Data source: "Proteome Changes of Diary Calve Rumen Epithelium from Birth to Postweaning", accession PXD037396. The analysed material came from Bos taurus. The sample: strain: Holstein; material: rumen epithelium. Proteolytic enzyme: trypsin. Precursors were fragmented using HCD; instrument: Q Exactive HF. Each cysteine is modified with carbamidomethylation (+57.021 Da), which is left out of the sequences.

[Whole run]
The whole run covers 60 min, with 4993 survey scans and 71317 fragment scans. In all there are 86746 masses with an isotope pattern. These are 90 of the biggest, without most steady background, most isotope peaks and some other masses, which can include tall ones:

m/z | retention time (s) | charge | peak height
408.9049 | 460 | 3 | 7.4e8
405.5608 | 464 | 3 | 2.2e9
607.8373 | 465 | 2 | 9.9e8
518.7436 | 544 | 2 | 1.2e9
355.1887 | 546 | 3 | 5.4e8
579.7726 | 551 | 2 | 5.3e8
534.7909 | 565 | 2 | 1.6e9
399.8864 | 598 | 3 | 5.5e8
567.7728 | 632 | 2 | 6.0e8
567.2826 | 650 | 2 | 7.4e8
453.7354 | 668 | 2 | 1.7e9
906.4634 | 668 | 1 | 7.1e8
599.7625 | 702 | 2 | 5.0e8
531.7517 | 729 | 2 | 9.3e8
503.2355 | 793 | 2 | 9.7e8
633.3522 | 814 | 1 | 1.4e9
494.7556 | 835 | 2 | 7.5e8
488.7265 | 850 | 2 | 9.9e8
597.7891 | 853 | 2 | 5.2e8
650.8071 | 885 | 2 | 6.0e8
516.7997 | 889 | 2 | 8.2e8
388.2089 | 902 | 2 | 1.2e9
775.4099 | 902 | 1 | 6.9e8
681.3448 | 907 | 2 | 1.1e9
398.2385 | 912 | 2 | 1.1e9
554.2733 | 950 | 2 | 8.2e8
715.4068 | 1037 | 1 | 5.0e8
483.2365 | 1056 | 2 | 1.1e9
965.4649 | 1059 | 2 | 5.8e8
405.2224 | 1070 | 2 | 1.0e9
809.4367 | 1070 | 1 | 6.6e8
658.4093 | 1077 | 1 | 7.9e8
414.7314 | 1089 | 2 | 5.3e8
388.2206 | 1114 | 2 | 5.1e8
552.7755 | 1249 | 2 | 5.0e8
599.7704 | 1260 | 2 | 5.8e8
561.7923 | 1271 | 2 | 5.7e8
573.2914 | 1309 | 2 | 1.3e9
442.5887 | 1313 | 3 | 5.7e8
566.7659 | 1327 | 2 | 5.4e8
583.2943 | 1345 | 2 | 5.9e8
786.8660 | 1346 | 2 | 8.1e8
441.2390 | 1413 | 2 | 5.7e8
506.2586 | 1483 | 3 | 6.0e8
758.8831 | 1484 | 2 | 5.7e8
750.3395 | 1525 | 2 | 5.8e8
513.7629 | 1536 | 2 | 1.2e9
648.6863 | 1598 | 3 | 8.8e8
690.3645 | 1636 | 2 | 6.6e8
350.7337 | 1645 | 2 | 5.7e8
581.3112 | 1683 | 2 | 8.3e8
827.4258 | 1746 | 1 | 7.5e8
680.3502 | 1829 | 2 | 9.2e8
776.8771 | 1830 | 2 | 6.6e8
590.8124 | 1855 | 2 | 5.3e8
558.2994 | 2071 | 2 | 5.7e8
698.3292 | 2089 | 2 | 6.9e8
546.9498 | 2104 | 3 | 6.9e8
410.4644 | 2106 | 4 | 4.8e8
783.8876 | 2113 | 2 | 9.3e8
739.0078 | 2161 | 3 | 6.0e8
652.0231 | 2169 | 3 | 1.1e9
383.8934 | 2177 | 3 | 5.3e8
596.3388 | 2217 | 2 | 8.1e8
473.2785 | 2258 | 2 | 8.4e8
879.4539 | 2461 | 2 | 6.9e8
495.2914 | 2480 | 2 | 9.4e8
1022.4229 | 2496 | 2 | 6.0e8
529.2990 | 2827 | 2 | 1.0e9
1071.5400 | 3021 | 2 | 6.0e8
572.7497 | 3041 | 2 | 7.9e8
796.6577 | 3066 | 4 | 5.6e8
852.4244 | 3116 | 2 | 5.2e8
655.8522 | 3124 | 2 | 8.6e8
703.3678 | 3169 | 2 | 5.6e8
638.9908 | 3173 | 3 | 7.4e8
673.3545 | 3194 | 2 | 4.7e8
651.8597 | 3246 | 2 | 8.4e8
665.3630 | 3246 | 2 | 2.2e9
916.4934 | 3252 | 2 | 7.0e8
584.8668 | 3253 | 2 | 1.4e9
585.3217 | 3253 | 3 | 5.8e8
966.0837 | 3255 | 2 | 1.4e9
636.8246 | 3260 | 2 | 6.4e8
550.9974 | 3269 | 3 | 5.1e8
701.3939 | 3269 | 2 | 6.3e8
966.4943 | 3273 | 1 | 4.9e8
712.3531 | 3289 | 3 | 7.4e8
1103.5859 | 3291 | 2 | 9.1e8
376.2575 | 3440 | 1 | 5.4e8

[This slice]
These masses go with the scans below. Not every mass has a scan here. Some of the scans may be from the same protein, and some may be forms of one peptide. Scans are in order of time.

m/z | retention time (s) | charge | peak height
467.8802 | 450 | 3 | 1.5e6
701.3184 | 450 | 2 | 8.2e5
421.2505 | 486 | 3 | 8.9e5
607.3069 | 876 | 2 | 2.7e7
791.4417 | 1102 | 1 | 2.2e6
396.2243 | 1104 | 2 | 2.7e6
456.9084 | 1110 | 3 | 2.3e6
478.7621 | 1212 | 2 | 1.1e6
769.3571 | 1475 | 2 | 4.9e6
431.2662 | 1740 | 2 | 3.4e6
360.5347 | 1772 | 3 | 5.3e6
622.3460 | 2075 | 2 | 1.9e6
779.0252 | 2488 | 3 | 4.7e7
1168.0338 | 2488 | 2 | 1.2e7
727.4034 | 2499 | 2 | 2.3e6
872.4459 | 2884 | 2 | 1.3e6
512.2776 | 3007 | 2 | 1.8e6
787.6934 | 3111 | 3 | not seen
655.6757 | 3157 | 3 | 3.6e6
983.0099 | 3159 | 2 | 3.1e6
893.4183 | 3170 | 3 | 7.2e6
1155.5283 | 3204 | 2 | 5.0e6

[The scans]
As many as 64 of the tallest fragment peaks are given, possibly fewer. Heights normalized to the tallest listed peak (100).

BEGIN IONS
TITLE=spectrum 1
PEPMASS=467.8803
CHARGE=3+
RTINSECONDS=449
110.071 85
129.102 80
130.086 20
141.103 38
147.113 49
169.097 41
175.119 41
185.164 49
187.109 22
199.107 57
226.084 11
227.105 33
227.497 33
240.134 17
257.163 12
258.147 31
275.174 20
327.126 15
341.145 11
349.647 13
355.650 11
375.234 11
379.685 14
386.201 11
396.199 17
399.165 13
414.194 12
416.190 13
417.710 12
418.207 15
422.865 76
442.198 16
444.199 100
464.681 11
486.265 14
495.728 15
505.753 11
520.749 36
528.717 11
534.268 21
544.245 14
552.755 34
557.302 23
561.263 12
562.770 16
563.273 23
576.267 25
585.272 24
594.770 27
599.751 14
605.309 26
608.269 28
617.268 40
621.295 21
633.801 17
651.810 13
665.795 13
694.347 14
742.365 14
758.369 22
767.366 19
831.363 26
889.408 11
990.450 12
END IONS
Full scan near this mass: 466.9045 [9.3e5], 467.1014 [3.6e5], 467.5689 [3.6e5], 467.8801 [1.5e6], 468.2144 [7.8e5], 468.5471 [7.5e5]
Peak annotations:
mz,ion
110.071,Imm-H
129.102,y1-H2O
130.086,y1-NH3
141.103,a2
147.113,y1
169.097,b2
257.163,y2-H2O
258.147,y2-NH3
275.174,y2
341.145,internal PEN
386.201,y3-NH3
399.165,b7++
444.199,y11+++
495.728,y8++
520.749,y9-CH4SO++
534.268,y4
544.245,y9-NH3++
552.755,y9++
585.272,y10-CH4SO++
605.309,y5
608.269,y10-H2O++
617.268,y10++
633.801,y11-CH4SO++
665.795,y11++
742.365,y6
889.408,y7
990.450,y8
Plausible peptides:
- APENTM[+15.9949]HAMQQK (90%)
- APENTMHAM[+15.9949]QQK (10%)
Too few site-determining ions to place the modification firmly.
Source protein: Alpha-actinin-1 (ACTN1, Q3B7N2)

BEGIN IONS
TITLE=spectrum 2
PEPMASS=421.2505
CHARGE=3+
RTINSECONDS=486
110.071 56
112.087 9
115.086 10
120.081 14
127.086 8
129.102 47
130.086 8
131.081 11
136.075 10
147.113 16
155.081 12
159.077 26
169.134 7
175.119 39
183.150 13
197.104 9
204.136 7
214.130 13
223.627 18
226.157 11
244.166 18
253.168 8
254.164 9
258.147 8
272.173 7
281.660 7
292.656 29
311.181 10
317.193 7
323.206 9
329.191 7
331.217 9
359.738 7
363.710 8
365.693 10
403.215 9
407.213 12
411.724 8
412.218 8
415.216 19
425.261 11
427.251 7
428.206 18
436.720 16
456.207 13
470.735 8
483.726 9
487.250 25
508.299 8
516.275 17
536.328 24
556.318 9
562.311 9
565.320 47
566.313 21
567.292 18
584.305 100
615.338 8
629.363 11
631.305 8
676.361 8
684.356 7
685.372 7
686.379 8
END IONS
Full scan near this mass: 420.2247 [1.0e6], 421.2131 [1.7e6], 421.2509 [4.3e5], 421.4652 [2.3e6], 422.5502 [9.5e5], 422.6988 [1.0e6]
Peak annotations:
mz,ion
112.087,Imm-R-NH3
129.102,y1-H2O
130.086,y1-NH3
147.113,y1
197.104,b2-NH3
214.130,b2
244.166,y2
311.181,b3
317.193,b6++
363.710,y8++
516.275,y6
536.328,b5
629.363,y7
Plausible peptides:
- GRPPKPLGGGTPK (90%)
Source protein: PDS5 cohesin associated factor B (PDS5B, F1N7G8)

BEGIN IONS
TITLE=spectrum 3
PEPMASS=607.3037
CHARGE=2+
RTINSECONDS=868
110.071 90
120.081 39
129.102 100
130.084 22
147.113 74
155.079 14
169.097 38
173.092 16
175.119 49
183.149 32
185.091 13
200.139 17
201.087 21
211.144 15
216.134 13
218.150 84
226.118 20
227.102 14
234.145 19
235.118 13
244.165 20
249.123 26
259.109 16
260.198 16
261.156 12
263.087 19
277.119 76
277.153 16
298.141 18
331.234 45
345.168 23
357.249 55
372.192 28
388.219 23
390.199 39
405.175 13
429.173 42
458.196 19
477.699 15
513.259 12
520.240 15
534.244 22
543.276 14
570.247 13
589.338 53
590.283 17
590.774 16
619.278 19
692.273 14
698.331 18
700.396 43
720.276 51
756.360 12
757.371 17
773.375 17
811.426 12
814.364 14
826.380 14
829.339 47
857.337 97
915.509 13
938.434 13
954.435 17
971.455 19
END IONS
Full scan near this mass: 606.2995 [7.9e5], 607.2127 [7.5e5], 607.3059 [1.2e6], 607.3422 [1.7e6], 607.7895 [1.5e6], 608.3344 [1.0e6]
Peak annotations: -
Plausible peptides: unassigned

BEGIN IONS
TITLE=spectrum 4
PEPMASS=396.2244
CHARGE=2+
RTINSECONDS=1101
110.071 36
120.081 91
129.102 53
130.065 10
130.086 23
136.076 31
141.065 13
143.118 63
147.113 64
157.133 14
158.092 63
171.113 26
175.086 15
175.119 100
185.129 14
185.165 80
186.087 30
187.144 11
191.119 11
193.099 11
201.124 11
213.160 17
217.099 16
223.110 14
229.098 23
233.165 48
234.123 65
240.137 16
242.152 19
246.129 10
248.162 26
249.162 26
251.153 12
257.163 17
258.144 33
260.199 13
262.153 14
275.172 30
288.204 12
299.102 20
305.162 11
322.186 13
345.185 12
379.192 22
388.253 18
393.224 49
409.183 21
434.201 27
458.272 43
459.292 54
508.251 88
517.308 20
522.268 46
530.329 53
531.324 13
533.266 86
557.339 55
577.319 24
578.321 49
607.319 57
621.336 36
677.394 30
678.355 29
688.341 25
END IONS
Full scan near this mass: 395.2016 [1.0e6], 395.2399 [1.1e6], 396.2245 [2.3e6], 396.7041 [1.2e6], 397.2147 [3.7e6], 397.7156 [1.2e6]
Peak annotations:
mz,ion
120.081,Imm-F
129.102,y1-H2O
130.086,y1-NH3
147.113,y1
234.123,a2
257.163,y2-H2O
258.144,y2-NH3
275.172,y2
305.162,a3
388.253,y3
459.292,y4
530.329,y5
677.394,y6
Plausible peptides:
- NFAALQK (99%)
Source protein: Clustered mitochondria protein homolog (CLUH, E1BIA7)

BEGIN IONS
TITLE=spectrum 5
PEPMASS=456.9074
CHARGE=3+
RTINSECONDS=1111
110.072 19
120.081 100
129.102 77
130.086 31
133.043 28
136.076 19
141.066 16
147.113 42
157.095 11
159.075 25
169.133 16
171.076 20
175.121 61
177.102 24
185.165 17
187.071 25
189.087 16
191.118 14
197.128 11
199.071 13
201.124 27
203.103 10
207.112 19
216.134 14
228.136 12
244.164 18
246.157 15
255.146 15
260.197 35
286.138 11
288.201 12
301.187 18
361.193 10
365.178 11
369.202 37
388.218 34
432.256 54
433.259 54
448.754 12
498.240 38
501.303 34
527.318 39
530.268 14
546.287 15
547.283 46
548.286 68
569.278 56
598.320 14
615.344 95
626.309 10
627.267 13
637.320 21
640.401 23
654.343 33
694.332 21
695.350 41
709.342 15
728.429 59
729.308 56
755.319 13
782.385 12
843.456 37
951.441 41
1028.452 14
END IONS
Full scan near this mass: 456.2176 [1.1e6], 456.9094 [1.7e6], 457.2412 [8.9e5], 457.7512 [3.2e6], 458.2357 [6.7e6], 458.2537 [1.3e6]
Peak annotations:
mz,ion
110.072,Imm-H
133.043,Imm-C(cam)
175.121,y1
369.202,y3
498.240,y4
527.318,b5
569.278,y5
640.401,b6
729.308,y6
1028.452,y9
Plausible peptides:
- KLVDALCAEGHR (99%)
Source protein: dTMP kinase (DTYMK, F1MJB1)
Likely co-fragmented peptide: ADINISGPK (2+, m/z 457.75): y1 147.113, b2 187.071, y2 244.164, y3 301.187, y4 388.218, y5 501.303, y6 615.344, y7 728.429, y8 843.456

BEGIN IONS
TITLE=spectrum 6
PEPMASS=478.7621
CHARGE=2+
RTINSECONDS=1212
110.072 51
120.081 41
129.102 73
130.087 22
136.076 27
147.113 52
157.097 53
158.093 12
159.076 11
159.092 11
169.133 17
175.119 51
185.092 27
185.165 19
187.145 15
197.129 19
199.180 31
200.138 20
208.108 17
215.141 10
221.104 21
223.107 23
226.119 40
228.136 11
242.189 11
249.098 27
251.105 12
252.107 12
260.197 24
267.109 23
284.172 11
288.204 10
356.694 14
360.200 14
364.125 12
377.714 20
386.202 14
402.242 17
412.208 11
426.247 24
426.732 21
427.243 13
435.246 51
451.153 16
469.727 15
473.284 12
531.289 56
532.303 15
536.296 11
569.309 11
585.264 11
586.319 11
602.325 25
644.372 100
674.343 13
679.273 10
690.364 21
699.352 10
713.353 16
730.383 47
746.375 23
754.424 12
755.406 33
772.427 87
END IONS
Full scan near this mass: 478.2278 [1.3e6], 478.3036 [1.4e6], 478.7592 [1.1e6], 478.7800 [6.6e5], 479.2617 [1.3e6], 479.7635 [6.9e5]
Peak annotations: -
Plausible peptides: not identified

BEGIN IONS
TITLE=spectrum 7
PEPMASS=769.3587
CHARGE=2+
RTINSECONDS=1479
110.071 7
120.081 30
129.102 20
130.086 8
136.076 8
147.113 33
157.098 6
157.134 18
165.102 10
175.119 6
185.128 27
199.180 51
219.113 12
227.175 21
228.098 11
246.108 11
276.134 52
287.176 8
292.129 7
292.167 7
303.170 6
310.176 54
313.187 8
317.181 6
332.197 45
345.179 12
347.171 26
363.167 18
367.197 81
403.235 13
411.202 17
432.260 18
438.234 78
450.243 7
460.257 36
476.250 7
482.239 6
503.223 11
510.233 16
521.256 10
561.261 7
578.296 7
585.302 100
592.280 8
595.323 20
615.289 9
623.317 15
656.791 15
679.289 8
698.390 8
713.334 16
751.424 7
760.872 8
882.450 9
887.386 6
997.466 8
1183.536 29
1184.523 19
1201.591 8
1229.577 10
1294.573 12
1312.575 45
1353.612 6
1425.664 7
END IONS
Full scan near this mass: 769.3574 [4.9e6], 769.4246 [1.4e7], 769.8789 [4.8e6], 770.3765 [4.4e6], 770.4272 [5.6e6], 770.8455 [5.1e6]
Peak annotations: -
Plausible peptides: no confident match

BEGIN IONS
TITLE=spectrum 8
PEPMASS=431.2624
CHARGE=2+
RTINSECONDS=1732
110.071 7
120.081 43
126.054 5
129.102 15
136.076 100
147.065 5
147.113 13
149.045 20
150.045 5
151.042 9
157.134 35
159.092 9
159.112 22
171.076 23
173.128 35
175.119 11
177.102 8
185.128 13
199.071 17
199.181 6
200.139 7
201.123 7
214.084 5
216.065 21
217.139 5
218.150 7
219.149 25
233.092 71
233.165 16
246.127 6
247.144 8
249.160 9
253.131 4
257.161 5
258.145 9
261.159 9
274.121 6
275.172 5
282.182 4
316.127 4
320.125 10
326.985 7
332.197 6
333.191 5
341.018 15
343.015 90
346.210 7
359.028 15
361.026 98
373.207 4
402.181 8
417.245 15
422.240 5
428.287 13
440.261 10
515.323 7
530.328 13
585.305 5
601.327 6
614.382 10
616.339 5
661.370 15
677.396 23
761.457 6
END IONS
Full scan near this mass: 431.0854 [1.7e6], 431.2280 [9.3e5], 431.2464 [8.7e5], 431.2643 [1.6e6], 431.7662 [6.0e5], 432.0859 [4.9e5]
Peak annotations:
mz,ion
120.081,Imm-F
129.102,y1-H2O
147.113,y1
157.134,a2
185.128,b2
257.161,y2-H2O
258.145,y2-NH3
275.172,y2
332.197,b3
346.210,y3
417.245,y4
530.328,y5
677.396,y6
Plausible peptides:
- ALFLAAQK (99%)
Source protein: Large ribosomal subunit protein uL11m (MRPL11, Q2YDI0)

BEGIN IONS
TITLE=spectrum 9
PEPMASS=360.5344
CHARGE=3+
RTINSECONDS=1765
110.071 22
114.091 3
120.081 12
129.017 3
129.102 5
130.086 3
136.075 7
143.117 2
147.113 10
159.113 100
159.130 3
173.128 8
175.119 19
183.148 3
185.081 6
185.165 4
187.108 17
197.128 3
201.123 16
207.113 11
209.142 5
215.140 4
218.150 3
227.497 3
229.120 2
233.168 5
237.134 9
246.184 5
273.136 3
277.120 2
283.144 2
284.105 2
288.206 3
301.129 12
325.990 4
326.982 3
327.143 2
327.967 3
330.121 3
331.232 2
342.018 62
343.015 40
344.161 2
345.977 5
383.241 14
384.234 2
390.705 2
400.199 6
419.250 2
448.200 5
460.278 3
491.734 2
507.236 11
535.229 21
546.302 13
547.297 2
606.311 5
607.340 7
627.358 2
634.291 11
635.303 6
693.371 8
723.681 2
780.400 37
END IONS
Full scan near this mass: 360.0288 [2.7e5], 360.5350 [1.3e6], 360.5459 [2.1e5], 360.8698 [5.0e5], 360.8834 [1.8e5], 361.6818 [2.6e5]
Peak annotations:
mz,ion
110.071,Imm-H
120.081,Imm-F
129.102,y1-H2O
130.086,y1-NH3
136.075,Imm-Y
147.113,y1
173.128,a2
201.123,b2
246.184,y2
383.241,y3
390.705,y6++
400.199,internal YHV
448.200,internal FYH
535.229,internal SFYH
546.302,y4
693.371,y5
780.400,y6
Plausible peptides:
- ISVSFYHVK (99%)
Source protein: Eukaryotic translation initiation factor 3 subunit B (EIF3B, A7MB16)

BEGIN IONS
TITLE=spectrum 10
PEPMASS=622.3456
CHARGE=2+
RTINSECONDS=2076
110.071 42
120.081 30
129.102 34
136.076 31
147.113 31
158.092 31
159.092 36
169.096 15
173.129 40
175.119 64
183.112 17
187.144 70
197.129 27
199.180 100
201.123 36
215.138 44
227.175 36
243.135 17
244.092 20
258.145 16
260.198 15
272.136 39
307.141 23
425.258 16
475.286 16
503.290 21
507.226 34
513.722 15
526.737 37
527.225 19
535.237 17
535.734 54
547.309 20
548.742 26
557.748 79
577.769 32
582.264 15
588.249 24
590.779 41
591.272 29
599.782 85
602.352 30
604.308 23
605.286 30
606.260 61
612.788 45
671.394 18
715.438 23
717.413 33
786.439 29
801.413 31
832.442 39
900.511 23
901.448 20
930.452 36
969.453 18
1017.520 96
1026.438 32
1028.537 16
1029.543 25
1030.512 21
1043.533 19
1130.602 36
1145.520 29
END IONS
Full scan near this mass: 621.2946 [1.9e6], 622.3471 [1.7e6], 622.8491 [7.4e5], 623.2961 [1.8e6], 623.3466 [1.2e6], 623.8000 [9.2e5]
Peak annotations:
mz,ion
129.102,y1-H2O
147.113,y1
187.144,a2
197.129,b2-H2O
215.138,b2
260.198,y2
503.290,y4
602.352,y5
715.438,y6
900.511,y8
1029.543,y9
1130.602,y10
Plausible peptides:
- ITENAIVENLK (99%)
Source protein: Myosin IE (MYO1E, A0AAA9S635)

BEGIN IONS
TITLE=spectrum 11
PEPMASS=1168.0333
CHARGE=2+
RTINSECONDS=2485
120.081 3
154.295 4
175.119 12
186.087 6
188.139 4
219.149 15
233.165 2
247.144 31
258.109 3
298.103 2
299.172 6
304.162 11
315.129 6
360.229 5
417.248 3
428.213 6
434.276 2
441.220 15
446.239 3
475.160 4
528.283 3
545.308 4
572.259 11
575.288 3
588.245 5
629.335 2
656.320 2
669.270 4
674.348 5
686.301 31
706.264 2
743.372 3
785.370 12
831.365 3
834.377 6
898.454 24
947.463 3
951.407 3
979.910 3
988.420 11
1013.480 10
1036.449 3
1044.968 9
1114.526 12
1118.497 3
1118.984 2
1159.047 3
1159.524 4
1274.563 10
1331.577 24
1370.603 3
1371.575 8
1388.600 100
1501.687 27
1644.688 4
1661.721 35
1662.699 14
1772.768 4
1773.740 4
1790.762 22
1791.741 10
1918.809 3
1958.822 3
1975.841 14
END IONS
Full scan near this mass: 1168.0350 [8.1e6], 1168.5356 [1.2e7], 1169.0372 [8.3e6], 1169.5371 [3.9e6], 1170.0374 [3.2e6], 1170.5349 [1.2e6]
Peak annotations:
mz,ion
120.081,Imm-F
175.119,y1
186.087,internal GQ
219.149,a2
247.144,b2
258.109,internal QE
299.172,internal IGQ
304.162,y2
315.129,internal GQE
360.229,b3
417.248,b4
428.213,internal IGQE
441.220,y3
446.239,internal FIGQ
475.160,internal GQEC
528.283,b5-NH3
545.308,b5
572.259,y4
669.270,y5-NH3
674.348,b6
686.301,y5
785.370,y6
831.365,y14++
834.377,b7
898.454,y7
947.463,b8
951.407,y16-NH3++
979.910,y17-NH3++
988.420,y17++
1013.480,y8
1036.449,y18-NH3++
1044.968,y18++
1114.526,y9
1118.497,y19++
1159.524,precursor-NH3++
1274.563,y10
1331.577,y11
1370.603,y12-H2O
1371.575,y12-NH3
1388.600,y12
1501.687,y13
1644.688,y14-NH3
1661.721,y14
1773.740,y15-NH3
1790.762,y15
1918.809,y16
1958.822,y17-NH3
1975.841,y17
Plausible peptides:
- VFIGQECIGGCTDLVNMHER (99%)
Source protein: Glutaredoxin-1 (GLRX, P10575)

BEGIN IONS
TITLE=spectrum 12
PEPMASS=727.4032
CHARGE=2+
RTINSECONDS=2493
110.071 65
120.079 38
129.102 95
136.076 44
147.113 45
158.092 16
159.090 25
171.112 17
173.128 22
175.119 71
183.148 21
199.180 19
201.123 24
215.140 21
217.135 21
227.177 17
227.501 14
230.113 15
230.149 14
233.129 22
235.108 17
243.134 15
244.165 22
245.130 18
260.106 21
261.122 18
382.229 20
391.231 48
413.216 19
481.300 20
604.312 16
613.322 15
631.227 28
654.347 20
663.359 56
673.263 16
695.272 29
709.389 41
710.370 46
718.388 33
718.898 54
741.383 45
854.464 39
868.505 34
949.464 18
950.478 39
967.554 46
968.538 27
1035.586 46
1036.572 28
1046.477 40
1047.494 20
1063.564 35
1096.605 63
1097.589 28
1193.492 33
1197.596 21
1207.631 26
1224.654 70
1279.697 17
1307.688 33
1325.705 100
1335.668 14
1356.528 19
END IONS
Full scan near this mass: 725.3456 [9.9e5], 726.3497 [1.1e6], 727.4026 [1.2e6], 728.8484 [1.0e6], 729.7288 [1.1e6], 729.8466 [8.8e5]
Peak annotations: -
Plausible peptides: no confident match

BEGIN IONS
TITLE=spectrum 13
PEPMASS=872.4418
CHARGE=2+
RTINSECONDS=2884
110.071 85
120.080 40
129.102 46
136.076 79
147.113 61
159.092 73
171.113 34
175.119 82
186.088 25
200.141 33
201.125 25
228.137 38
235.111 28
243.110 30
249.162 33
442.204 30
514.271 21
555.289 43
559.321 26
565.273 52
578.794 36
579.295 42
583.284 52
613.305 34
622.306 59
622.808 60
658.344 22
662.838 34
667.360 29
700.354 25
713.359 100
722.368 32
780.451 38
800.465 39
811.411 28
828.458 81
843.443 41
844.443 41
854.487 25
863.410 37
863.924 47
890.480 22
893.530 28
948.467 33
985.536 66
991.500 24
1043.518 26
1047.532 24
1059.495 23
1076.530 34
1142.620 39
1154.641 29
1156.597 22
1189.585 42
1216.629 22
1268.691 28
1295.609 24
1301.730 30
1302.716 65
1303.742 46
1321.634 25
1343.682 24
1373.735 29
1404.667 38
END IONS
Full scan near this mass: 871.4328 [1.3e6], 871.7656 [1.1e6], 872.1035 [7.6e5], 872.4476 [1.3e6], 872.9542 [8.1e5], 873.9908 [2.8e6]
Peak annotations:
mz,ion
110.071,Imm-H
129.102,y1-H2O
136.076,Imm-Y
147.113,y1
159.092,Imm-W
243.110,b3
442.204,b5
555.289,b6
811.411,y6
863.924,precursor-NH3++
948.467,y7
1059.495,y8-NH3
1076.530,y8
1189.585,y9
1321.634,b12
1373.735,y11
Plausible peptides:
- GGQQALLQHWSDYIK (99%)
Source protein: Cullin 4A (CUL4A, F1N3S4)

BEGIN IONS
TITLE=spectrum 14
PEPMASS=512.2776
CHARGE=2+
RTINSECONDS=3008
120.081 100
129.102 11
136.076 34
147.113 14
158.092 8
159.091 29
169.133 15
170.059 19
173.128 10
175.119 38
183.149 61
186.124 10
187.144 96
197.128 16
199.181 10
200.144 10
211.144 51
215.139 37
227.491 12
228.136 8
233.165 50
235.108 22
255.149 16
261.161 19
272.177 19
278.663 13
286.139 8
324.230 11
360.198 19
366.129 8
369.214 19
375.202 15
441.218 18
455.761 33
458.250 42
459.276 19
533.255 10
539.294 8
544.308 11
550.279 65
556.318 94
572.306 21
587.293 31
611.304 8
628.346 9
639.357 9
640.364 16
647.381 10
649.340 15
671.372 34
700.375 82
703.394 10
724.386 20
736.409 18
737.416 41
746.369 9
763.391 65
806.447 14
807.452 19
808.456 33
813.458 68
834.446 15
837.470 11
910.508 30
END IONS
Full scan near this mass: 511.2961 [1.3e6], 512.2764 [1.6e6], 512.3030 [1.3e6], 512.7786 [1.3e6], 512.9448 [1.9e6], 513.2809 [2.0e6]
Peak annotations:
mz,ion
120.081,Imm-F
158.092,y1-NH3
175.119,y1
233.165,a2
261.161,b2
375.202,b3
533.255,y4-NH3
550.279,y4
649.340,y5
746.369,y6-NH3
763.391,y6
Plausible peptides:
- FLNVPMFR (98%)
Source protein: Exportin-1 (XPO1, E1BE98)
Likely co-fragmented peptide: LPLLEPWR (2+, m/z 512.30): b2 211.144, b3 324.230, y3 458.250, y4 587.293, y5 700.375, y6 813.458, y7 910.508

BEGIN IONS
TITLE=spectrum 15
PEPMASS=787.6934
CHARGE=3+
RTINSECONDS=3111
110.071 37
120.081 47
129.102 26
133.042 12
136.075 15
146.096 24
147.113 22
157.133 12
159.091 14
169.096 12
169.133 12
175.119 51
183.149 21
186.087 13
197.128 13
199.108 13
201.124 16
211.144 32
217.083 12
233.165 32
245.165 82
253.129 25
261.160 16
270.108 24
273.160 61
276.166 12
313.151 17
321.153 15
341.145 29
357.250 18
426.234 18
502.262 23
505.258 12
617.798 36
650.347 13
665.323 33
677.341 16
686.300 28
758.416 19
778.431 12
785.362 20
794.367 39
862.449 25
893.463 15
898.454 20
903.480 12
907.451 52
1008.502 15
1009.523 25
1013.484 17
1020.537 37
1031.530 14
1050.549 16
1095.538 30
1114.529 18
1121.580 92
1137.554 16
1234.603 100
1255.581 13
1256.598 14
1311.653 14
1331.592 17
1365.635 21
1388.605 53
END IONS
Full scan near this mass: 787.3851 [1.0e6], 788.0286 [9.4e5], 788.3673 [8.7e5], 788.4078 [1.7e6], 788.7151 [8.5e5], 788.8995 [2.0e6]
Peak annotations:
mz,ion
110.071,Imm-H
120.081,Imm-F
133.042,Imm-C(cam)
175.119,y1
245.165,a2
273.160,b2
686.300,y5
898.454,y7
1013.484,y8
1114.529,y9
1331.592,y11
1388.605,y12
Plausible peptides:
- [+26.0157]-VFIGQECIGGCTDLVNMHER (35%)
Source protein: Glutaredoxin-1 (GLRX, P10575), if the peptide is right

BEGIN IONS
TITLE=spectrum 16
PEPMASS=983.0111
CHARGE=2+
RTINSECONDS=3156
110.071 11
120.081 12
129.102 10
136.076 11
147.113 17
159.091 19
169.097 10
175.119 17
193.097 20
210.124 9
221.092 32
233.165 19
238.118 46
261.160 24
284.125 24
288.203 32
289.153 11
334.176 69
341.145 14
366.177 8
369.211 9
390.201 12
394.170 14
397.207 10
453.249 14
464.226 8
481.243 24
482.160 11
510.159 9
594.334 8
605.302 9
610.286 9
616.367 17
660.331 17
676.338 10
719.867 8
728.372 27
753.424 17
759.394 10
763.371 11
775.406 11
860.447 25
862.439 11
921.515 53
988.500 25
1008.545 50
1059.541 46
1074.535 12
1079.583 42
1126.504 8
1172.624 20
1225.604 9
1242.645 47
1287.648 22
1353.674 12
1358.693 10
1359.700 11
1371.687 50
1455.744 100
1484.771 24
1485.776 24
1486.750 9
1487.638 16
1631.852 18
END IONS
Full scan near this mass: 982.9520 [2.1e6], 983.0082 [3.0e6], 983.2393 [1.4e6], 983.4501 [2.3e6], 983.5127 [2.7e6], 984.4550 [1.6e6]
Peak annotations:
mz,ion
110.071,Imm-H
120.081,Imm-F
129.102,y1-H2O
136.076,Imm-Y
147.113,y1
169.097,internal PA
193.097,a2
221.092,b2
233.165,internal IF-CO
261.160,internal IF
334.176,b3
390.201,internal FLE
453.249,a4
481.243,b4
594.334,b5
605.302,internal PAHALD
616.367,y6
753.424,y7
921.515,y9
1008.545,y10
1079.583,y11
1242.645,y12
1353.674,y13-H2O
1371.687,y13
1484.771,y14
1485.776,y14 M+1
1631.852,y15
Plausible peptides:
- GYIFLEYASPAHALDAVK (99%)
Source protein: Eukaryotic translation initiation factor 3 subunit B (EIF3B, A7MB16)

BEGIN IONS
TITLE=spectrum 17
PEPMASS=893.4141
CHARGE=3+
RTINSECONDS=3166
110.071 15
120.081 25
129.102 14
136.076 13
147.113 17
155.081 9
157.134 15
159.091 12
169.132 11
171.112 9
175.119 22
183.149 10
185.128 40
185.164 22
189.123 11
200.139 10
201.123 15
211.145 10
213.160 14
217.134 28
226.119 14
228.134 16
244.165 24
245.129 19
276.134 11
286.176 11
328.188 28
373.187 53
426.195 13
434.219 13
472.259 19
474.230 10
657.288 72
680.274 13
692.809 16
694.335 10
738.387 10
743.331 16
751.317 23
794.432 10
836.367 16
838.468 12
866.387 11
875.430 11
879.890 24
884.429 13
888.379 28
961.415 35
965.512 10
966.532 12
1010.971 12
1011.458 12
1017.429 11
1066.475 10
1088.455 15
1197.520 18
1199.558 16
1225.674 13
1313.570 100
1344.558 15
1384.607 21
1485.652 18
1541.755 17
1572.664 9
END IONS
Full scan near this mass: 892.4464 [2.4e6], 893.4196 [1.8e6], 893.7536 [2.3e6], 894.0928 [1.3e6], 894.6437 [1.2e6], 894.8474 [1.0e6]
Peak annotations:
mz,ion
110.071,Imm-H
120.081,Imm-F
136.076,Imm-Y
157.134,a2
159.091,Imm-W
175.119,y1
185.128,b2
200.139,internal QV-CO
217.134,internal PF-CO
226.119,internal PQ
228.134,internal QV
245.129,internal PF
276.134,internal FQ
286.176,b3
373.187,internal PFQ
426.195,internal PQAE
434.219,y3
474.230,internal TPFQ
657.288,y11++
680.274,y5
692.809,y12++
743.331,y13++
751.317,y6
836.367,y14++
879.890,y15++
888.379,y7
961.415,y16++
1017.429,y8
1066.475,y18-NH3++
1088.455,y9
1313.570,y11
1384.607,y12
1485.652,y13
Plausible peptides:
- IATPFQVYSWTAPQAEHAMDCVR (90%)
Source protein: Clustered mitochondria protein homolog (CLUH, E1BIA7)

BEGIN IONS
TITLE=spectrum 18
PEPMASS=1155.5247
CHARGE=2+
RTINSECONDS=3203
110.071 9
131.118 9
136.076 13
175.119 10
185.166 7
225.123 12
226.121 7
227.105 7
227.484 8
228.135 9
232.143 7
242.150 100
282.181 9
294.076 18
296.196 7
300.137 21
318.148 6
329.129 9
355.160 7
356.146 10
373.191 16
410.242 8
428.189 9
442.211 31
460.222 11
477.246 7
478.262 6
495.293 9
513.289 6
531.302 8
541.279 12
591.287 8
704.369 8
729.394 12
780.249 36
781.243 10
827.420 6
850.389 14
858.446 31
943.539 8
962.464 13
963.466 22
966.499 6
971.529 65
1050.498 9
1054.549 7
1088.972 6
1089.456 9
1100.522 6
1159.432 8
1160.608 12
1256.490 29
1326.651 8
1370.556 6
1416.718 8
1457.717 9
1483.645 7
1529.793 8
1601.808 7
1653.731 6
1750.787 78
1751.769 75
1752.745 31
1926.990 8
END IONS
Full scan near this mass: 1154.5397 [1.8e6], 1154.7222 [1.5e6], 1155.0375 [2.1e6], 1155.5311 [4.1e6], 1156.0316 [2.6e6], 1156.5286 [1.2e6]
Peak annotations:
mz,ion
110.071,Imm-H
225.123,b2-NH3
227.105,internal PE
228.135,internal LN
242.150,b2
294.076,y2
300.137,internal MSV-H2O
318.148,internal MSV
356.146,internal PEE
373.191,b3
442.211,b4-H2O
460.222,b4
477.246,internal PHEI
495.293,internal PGILN
541.279,b5-H2O
780.249,y6
1159.432,y9
1256.490,y10
1370.556,y11
1416.718,b13
1483.645,y12
1529.793,b14
1653.731,y14
1750.787,y15
Plausible peptides:
- LQMSVPGILNPHEIPEEMCD selected as M+1 (75%)
Source protein: Exportin-1 (XPO1, E1BE98), if the peptide is right

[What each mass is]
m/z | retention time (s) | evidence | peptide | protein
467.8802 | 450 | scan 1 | APENTM[+15.9949]HAMQQK (site uncertain) | ACTN1
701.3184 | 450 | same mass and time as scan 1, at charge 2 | APENTM[+15.9949]HAMQQK (site uncertain) | ACTN1
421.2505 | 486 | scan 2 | GRPPKPLGGGTPK | PDS5B
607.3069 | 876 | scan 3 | unknown | -
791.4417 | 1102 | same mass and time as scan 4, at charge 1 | NFAALQK | CLUH
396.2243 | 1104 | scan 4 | NFAALQK | CLUH
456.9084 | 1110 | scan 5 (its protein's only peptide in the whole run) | KLVDALCAEGHR | DTYMK (rests on one peptide)
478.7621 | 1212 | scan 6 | unknown | -
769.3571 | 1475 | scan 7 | unknown | -
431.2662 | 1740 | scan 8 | ALFLAAQK | MRPL11
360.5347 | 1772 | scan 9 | ISVSFYHVK | EIF3B
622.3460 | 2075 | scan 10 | ITENAIVENLK | MYO1E
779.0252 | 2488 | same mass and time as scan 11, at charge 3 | VFIGQECIGGCTDLVNMHER | GLRX
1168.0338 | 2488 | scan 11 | VFIGQECIGGCTDLVNMHER | GLRX
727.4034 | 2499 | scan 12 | unknown | -
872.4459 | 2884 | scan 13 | GGQQALLQHWSDYIK | CUL4A
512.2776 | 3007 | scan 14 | FLNVPMFR | XPO1
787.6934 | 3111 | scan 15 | [+26.0157]-VFIGQECIGGCTDLVNMHER (only a guess) | GLRX, if the peptide is right
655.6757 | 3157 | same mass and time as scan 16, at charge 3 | GYIFLEYASPAHALDAVK | EIF3B
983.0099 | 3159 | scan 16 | GYIFLEYASPAHALDAVK | EIF3B
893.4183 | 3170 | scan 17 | IATPFQVYSWTAPQAEHAMDCVR | CLUH
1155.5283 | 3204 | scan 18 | LQMSVPGILNPHEIPEEMCD selected as M+1 (uncertain) | XPO1, if the peptide is right

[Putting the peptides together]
- Scans 4 and 17: 2 peptides of Clustered mitochondria protein homolog (CLUH, E1BIA7). These scans cover residues 334-340 and 351-373 of its 1348 residues.
- Scans 9 and 16: 2 peptides of Eukaryotic translation initiation factor 3 subunit B (EIF3B, A7MB16). These scans cover residues 203-220 and 559-567 of its 786 residues.